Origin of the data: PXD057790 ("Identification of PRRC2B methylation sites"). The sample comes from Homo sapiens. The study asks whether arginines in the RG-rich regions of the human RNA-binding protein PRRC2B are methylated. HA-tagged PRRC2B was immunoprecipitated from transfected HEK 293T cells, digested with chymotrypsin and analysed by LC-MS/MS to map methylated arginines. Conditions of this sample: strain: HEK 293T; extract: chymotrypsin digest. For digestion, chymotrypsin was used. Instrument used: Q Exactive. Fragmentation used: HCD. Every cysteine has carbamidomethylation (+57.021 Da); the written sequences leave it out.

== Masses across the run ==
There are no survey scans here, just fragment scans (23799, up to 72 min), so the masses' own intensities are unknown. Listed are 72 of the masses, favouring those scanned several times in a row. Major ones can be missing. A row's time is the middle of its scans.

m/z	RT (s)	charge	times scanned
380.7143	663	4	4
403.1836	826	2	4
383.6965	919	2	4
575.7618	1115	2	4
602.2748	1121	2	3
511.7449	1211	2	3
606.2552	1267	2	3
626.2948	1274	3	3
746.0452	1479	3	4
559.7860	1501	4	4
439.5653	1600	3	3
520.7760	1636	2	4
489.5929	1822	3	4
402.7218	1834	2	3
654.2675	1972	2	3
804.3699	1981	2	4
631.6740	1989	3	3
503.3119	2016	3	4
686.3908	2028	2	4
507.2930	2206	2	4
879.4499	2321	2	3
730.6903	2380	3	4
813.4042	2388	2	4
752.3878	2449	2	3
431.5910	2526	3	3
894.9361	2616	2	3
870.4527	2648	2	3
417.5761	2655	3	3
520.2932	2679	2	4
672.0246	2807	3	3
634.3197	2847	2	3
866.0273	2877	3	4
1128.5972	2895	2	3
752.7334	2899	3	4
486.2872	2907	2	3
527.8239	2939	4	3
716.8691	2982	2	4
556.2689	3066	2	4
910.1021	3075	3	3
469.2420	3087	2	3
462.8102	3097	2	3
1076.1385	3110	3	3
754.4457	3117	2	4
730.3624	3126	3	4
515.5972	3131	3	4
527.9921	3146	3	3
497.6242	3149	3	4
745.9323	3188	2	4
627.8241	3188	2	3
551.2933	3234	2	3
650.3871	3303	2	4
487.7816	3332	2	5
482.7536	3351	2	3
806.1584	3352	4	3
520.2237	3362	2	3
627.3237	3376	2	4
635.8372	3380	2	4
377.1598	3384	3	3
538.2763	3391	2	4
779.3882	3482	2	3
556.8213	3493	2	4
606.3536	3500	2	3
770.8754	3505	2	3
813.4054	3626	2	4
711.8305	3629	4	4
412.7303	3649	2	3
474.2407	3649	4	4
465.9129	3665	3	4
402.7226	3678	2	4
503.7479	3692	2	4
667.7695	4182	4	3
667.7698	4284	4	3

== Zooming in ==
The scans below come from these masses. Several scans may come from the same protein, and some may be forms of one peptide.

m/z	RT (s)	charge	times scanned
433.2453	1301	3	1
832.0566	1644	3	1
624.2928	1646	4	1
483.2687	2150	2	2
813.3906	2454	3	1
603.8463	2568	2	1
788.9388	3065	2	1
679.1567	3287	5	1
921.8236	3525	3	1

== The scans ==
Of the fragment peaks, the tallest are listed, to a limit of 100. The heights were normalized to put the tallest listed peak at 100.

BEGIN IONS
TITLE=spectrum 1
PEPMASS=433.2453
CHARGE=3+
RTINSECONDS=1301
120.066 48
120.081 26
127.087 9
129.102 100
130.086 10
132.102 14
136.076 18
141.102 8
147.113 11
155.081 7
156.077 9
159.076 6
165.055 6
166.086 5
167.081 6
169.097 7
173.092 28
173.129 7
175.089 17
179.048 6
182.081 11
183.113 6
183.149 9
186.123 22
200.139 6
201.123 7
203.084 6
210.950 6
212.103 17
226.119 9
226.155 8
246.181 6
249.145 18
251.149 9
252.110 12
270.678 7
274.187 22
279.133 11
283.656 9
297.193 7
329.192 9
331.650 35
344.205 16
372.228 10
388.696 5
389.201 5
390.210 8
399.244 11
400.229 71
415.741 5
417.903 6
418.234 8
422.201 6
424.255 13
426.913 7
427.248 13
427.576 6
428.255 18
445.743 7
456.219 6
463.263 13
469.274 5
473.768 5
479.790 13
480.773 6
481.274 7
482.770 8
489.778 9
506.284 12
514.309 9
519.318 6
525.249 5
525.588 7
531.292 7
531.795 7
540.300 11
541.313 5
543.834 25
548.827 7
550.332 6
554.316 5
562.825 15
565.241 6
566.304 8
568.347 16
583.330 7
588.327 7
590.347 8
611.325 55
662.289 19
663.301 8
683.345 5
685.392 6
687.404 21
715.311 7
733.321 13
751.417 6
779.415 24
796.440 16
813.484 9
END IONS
Putative peptide: TRAAPNPAKATVT (prob. 99%)
Peak assignments:
120.066,y1
201.123,y2-H2O
249.145,b5++
297.193,int(PAK)
329.192,b3
344.205,y7++
390.210,b8++
400.229,b4
445.743,b9-NH3++
469.274,int(PAKAT)
480.773,b10-H2O++
481.274,b10-H2O++ iso1
489.778,b10++
519.318,y5
531.292,b11-H2O++
531.795,b11-H2O++ iso1
540.300,b11++
568.347,int(PAKATV)
583.330,a6
590.347,y6
611.325,b6
687.404,y7
751.417,a8
779.415,b8

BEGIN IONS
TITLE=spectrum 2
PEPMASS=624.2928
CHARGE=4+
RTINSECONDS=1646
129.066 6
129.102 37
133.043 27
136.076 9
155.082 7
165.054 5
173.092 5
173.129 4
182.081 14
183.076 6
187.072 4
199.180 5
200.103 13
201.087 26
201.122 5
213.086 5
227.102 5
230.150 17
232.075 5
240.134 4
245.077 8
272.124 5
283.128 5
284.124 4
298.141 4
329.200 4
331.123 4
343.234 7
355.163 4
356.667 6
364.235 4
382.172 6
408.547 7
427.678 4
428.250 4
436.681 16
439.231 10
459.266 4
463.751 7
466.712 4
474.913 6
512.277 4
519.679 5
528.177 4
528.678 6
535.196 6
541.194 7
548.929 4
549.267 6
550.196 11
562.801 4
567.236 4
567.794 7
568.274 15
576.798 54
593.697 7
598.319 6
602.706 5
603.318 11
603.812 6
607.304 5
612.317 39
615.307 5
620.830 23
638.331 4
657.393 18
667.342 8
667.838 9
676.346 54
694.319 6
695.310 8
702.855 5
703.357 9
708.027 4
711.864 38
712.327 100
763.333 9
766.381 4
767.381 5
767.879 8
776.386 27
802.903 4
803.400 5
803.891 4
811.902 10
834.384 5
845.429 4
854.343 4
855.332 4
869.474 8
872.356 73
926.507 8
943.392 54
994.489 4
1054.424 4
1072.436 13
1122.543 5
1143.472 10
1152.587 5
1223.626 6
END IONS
Putative peptide: TKIKADPDGPEAQAEACSGERTY (prob. 98%)
Peak assignments:
133.043,C(cam) immonium
136.076,Y immonium
155.082,int(GP)
173.092,int(EA-CO)
182.081,y1
183.076,int(EA-H2O)
187.072,int(AD)
200.103,int(AQ)
201.087,int(EA)
213.086,int(DP)
227.102,int(PE)
230.150,b2
232.075,int(AC)
272.124,int(AEA)
283.128,y2
284.124,int(ADP)
298.141,int(PEA)
329.200,b6++
343.234,b3
355.163,int(GPEA)
356.667,y6++
408.547,b12+++
427.678,y7-H2O++
428.250,int(IKAD)
436.681,y7++
439.231,y3
463.751,b9++
474.913,b14+++
512.277,b10++
567.794,b11-H2O++
568.274,y4
576.798,b11++
603.318,b12-H2O++
612.317,b12++
657.393,b6
667.342,b13-H2O++
667.838,b13-NH3++
676.346,b13++
694.319,y6-H2O
702.855,b14-H2O++
703.357,b14-NH3++
711.864,b14++
712.327,y6
767.381,b15-H2O++
767.879,b15-NH3++
776.386,b15++
802.903,b16-H2O++
803.400,b16-H2O++ iso1
811.902,b16++
854.343,y7-H2O
855.332,y7-NH3
869.474,b8
872.356,y7
943.392,y8
1054.424,y9-H2O
1072.436,y9
1143.472,y10
1152.587,b11
1223.626,b12

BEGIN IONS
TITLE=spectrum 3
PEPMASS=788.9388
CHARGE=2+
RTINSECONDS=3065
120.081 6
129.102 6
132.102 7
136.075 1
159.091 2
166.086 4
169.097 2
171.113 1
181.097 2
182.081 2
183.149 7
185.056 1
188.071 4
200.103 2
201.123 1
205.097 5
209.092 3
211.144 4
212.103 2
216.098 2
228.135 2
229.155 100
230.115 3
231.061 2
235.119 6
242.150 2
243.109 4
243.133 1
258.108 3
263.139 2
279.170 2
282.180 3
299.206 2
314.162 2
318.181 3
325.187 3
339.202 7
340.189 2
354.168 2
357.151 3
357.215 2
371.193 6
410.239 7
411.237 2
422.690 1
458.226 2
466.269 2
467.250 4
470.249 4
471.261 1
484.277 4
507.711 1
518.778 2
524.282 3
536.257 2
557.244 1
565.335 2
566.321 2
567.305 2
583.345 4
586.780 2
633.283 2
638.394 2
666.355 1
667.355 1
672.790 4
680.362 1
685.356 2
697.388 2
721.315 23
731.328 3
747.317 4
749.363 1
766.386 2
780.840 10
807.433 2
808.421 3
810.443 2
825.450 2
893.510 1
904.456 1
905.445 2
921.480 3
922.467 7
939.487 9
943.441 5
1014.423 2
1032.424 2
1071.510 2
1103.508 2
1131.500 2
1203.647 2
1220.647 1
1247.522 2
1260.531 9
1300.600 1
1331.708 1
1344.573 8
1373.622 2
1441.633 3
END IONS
Putative peptide: QELLVNQNPIAQPL (prob. 99%)
Peak assignments:
132.102,y1
200.103,int(AQ)
211.144,y2-H2O
212.103,int(NP)
229.155,y2
230.115,a2
243.109,int(NQ)
243.133,int(EL)
258.108,b2
282.180,int(PIA)
325.187,int(NPI)
339.202,y3-H2O
340.189,y3-NH3
354.168,b3-NH3
357.151,int(NQN)
357.215,y3
371.193,b3
410.239,y4-H2O
466.269,b4-H2O
467.250,b4-NH3
484.277,b4
565.335,b5-H2O
566.321,b5-NH3
583.345,b5
638.394,y6
680.362,b6-NH3
697.388,b6
807.433,b7-H2O
808.421,b7-NH3
825.450,b7
921.480,b8-H2O
922.467,b8-NH3
939.487,b8
1203.647,b11-NH3
1331.708,b12-NH3

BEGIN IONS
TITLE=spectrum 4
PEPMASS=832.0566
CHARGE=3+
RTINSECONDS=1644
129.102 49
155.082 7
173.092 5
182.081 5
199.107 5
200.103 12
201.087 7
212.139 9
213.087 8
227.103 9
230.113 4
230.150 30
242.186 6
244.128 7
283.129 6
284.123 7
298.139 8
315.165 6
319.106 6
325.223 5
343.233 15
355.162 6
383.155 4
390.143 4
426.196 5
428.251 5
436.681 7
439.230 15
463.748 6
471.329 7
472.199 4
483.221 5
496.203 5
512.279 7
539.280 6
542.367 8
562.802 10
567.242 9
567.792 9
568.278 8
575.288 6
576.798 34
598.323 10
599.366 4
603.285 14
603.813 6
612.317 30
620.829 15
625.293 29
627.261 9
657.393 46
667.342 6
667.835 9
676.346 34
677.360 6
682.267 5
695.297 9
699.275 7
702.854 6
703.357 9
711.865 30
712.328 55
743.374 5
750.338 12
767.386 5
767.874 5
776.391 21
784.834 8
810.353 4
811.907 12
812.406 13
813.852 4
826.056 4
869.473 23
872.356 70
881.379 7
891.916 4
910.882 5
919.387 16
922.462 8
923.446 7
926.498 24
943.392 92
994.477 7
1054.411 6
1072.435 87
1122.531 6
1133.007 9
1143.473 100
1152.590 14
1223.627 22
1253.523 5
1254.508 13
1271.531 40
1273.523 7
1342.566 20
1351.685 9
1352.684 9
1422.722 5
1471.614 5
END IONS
Same neutral mass as scan 2, in a different charge state and at about the same time. Shared peaks include that scan's y2, y3, y6, y7, y7++, y8, y9 and y10.
Putative peptide: TKIKADPDGPEAQAEACSGERTY (prob. 99%)
Peak assignments:
155.082,int(GP)
173.092,int(EA-CO)
182.081,y1
199.107,int(PE-CO)
200.103,int(AQ)
201.087,int(EA)
212.139,b2-H2O
213.087,int(DP)
227.103,int(PE)
230.150,b2
242.186,int(KI)
283.129,y2
284.123,int(ADP)
298.139,int(PEA)
315.165,int(KAD)
319.106,int(ACS)
325.223,b3-H2O
343.233,b3
355.162,int(GPEA)
426.196,int(PEAQ)
428.251,int(IKAD)
436.681,y7++
439.230,y3
463.748,b9++
471.329,b4
472.199,y8++
496.203,int(PDGPE)
512.279,b10++
542.367,b5
567.242,int(PDGPEA)
567.792,b11-H2O++
576.798,b11++
612.317,b12++
625.293,y5
627.261,y11-H2O++
657.393,b6
667.342,b13-H2O++
667.835,b13-NH3++
676.346,b13++
695.297,y6-NH3
702.854,b14-H2O++
703.357,b14-NH3++
711.865,b14++
712.328,y6
767.386,b15-H2O++
767.874,b15-NH3++
776.391,b15++
784.834,y14++
811.907,b16++
812.406,b16++ iso1
826.056,p-H2O+++
869.473,b8
872.356,y7
891.916,b17++
919.387,y17++
926.498,b9
943.392,y8
1072.435,y9
1133.007,y21++
1143.473,y10
1152.590,b11
1223.627,b12
1253.523,y11-H2O
1254.508,y11-NH3
1271.531,y11
1342.566,y12
1351.685,b13
1352.684,b13 iso1
1422.722,b14
1471.614,y13

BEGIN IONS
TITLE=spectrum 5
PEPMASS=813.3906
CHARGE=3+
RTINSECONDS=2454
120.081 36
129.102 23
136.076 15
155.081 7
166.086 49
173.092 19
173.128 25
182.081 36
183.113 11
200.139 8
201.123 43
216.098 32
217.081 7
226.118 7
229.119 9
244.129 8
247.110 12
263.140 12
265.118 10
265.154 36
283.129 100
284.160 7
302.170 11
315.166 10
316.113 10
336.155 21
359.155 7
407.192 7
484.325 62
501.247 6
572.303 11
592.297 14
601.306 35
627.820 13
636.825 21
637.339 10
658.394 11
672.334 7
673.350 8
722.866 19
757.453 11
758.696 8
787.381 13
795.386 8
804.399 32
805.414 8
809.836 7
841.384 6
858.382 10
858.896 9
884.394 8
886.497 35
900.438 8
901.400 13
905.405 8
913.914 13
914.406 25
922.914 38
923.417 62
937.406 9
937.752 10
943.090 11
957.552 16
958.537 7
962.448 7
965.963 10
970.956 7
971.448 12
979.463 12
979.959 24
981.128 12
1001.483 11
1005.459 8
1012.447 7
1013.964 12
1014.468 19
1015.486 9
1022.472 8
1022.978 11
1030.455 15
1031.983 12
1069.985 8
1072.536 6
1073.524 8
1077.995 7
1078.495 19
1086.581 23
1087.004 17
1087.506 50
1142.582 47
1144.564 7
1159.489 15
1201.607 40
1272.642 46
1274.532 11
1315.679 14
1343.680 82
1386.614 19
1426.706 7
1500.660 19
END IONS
Putative peptide: EVNGRESEEENLNKSEISQVF picked at isotope +1 (prob. 99%)
Peak assignments:
120.081,F immonium
166.086,y1
201.123,a2
229.119,b2
265.154,y2
315.166,a3
901.400,b8
913.914,b16-H2O++
914.406,b16-NH3++
922.914,b16++
923.417,b16++ iso1
970.956,b17-NH3++
979.463,b17++
979.959,b17++ iso1
1012.447,b9-H2O
1013.964,b18-H2O++
1014.468,b18-NH3++
1022.978,b18++
1030.455,b9
1077.995,b19-H2O++
1078.495,b19-NH3++
1087.004,b19++
1087.506,b19++ iso1
1159.489,b10
1386.614,b12
1500.660,b13

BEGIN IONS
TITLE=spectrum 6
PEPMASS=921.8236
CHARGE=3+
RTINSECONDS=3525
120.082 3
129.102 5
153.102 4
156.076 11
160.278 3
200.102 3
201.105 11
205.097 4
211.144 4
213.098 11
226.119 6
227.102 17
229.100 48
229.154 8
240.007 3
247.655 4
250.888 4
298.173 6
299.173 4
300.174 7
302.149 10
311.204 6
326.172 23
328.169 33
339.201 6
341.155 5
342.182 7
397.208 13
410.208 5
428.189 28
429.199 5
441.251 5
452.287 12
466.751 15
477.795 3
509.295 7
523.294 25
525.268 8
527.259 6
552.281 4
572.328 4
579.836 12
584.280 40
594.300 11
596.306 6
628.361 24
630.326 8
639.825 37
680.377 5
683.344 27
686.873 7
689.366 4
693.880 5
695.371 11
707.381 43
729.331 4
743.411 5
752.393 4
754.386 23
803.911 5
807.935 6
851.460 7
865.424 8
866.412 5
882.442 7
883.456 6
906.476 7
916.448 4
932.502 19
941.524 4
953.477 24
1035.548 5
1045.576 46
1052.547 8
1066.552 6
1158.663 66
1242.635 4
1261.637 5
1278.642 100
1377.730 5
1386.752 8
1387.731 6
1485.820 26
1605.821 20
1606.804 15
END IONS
Putative peptide: LSHQQLPAGILPMVPEVAQAVGVSQGH (prob. 99%)
Peak assignments:
156.076,y1
200.102,int(AQ)
201.105,int(PM-CO)
211.144,int(LP)
213.098,y2
226.119,int(PAG)
227.102,int(PE)
229.100,int(PM)
299.173,int(VAQ)
326.172,int(VPE)
328.169,int(PMV)
339.201,int(QLP)
341.155,y3
342.182,y7++
397.208,int(PEVA)
428.189,y4
441.251,int(LPMV)
452.287,int(PAGIL)
466.751,b9++
523.294,b10++
525.268,int(PEVAQ)
527.259,y5
579.836,b11++
584.280,y6
594.300,b5
596.306,int(PEVAQA)
628.361,b12++
639.825,y13++
683.344,y7
689.366,y14++
693.880,b13++
707.381,b6
743.411,b14++
754.386,y8
865.424,y9-NH3
882.442,y9
932.502,b9
941.524,b18++
953.477,y10
1045.576,b10
1052.547,y11
1158.663,b11
1278.642,y13
1377.730,y14
1386.752,b13
1485.820,b14
1605.821,y16

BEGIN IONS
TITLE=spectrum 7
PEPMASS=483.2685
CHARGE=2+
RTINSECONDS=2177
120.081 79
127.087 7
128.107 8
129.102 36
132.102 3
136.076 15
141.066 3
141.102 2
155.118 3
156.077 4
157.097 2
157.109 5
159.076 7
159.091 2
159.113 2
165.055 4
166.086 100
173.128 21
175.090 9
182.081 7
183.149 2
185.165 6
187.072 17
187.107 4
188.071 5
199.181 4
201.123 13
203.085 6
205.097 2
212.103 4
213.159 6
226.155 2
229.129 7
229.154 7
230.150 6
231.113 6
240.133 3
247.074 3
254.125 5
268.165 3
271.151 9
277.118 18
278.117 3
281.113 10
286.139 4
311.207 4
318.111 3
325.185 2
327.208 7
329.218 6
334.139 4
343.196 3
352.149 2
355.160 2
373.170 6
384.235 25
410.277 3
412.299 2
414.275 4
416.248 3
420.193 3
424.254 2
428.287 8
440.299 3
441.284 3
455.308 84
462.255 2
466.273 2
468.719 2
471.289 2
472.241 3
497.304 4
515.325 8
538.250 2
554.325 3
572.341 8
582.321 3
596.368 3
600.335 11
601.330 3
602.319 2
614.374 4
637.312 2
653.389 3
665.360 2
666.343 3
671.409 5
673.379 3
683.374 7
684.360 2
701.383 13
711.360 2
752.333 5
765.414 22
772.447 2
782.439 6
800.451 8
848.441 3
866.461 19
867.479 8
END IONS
Putative peptide: VTKVSVGEF (prob. 99%)
Peak assignments:
120.081,F immonium
129.102,int(VG-CO)
157.097,int(VG)
159.076,int(GE-CO)
159.113,int(VS-CO)
166.086,y1
173.128,a2
187.072,int(GE)
187.107,int(VS)
201.123,b2
230.150,int(TK)
277.118,y2-H2O
286.139,int(VGE)
311.207,b3-H2O
329.218,b3
334.139,y3-H2O
343.196,int(VSVG)
352.149,y3
373.170,int(SVGE)
410.277,b4-H2O
416.248,int(TKVS)
428.287,b4
497.304,b5-H2O
538.250,y5
671.409,b7
765.414,y7
782.439,b8-H2O
800.451,b8
866.461,y8

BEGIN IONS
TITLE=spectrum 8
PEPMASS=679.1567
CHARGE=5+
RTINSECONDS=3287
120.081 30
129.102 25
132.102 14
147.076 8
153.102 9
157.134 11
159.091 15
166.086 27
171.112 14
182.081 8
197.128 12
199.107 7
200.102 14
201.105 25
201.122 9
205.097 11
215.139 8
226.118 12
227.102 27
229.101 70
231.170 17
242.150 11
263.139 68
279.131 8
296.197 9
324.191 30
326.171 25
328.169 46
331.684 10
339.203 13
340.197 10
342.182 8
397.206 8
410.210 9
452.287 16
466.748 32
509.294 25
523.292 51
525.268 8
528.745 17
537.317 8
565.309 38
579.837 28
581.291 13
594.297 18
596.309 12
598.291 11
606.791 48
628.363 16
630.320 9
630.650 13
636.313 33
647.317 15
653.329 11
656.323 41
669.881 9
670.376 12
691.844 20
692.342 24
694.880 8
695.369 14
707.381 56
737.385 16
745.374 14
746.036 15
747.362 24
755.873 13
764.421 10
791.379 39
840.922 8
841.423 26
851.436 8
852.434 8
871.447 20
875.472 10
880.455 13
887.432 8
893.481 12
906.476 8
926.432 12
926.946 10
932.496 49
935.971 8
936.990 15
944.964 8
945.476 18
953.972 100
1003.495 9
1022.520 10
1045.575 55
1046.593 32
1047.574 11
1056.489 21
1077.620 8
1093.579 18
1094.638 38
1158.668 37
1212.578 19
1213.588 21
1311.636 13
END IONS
Against scan 6, this peptide measures about 628.30 Da heavier. Recurring here: scan 6's b6, b9, b9++, b10, b10++, b11, b11++ and b12++. Shifted by that mass, divided by the ion's charge: that scan's y4 to 1056.489 (y9 here), y6 to 1212.578 (y11 here), y7 to 1311.636 (y12 here), y7++ to 656.323 (y12++ here), y13++ to 953.972 (y18++ here).
Putative peptide: LSHQQLPAGILPMVPEVAQAVGVSQGHHTKDF (prob. 99%)
Peak assignments:
120.081,F immonium
166.086,y1
171.112,int(GI)
197.128,int(VP)
199.107,int(PE-CO)
200.102,int(AQ)
201.105,int(PM-CO)
201.122,b2
226.118,int(PAG)
227.102,int(PE)
229.101,int(PM)
242.150,int(QL)
326.171,int(VPE)
328.169,int(PMV)
339.203,int(QLP)
342.182,int(LPM)
397.206,int(PEVA)
452.287,int(PAGIL)
466.748,b9++
523.292,b10++
525.268,int(PEVAQ)
528.745,y9++
579.837,b11++
594.297,b5
606.791,y11++
628.363,b12++
636.313,y18+++
647.317,y5
653.329,int(PMVPEV)
656.323,y12++
691.844,y13++
692.342,y13++ iso1
707.381,b6
745.374,y21+++
747.362,y14-NH3++
755.873,y14++
791.379,y15++
840.922,y16++
875.472,b8
932.496,b9
944.964,y18-H2O++
945.476,y18-NH3++
953.972,y18++
1003.495,y19++
1045.575,b10
1056.489,y9
1093.579,y31+++
1158.668,b11
1212.578,y11
1213.588,y11 iso1
1311.636,y12

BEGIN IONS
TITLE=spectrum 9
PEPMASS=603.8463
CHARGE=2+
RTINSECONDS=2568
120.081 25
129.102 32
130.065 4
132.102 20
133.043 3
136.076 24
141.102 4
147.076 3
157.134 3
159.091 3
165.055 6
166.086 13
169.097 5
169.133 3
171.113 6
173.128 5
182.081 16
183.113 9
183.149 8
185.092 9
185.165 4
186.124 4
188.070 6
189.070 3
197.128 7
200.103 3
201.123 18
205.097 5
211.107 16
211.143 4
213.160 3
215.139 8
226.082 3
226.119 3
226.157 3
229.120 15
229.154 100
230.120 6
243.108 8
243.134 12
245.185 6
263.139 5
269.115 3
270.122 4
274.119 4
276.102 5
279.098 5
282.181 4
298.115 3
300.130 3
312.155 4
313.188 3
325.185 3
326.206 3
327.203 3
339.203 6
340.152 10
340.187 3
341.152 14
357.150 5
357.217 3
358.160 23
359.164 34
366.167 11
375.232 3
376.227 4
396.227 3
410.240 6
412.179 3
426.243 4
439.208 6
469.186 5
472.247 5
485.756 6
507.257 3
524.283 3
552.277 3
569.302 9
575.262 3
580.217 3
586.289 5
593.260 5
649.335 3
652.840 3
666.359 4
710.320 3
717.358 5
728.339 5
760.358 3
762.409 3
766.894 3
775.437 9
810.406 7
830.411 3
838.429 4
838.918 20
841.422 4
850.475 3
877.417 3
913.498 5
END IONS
Relative to scan 3, the neutral mass is about 370.18 Da lighter. Recurring here: scan 3's y1, y2 and y3. Shifted by that mass: scan 3's b5 to 213.160 (b2 here), b6 to 327.203 (b3 here), b8 to 569.302 (b5 here).
Putative peptide: LVNQNPIAQPL (prob. 99%)
Peak assignments:
132.102,y1
185.165,a2
211.143,y2-H2O
213.160,b2
229.154,y2
282.181,int(PIA)
313.188,int(IAQ)
325.185,int(NPI)
327.203,b3
339.203,y3-H2O
340.187,y3-NH3
357.150,int(NQN)
357.217,y3
396.227,int(NPIA)
410.240,y4-H2O
552.277,b5-NH3
569.302,b5
649.335,b6-NH3
666.359,b6
762.409,b7-NH3
850.475,b8

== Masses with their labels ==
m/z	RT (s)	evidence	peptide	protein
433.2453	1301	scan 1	TRAAPNPAKATVT	STAU1
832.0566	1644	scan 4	TKIKADPDGPEAQAEACSGERTY	NHP2
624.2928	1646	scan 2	TKIKADPDGPEAQAEACSGERTY	NHP2
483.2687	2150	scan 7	VTKVSVGEF	STAU1
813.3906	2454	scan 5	EVNGRESEEENLNKSEISQVF picked at isotope +1	STAU1
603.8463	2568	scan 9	LVNQNPIAQPL	NHP2
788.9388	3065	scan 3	QELLVNQNPIAQPL	NHP2
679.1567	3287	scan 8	LSHQQLPAGILPMVPEVAQAVGVSQGHHTKDF	STAU1
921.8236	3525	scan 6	LSHQQLPAGILPMVPEVAQAVGVSQGH	STAU1

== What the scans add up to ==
- Scans 1, 5, 6, 7 and 8: 5 peptides of Double-stranded RNA-binding protein Staufen homolog 1 (STAU1, O95793). These scans cover residues 170-190, 217-225 and 408-452 of its 577 residues.
- Scans 2, 3, 4 and 9: 3 peptides of H/ACA ribonucleoprotein complex subunit 2 (NHP2, Q9NX24). These scans cover residues 2-38 of its 153 residues.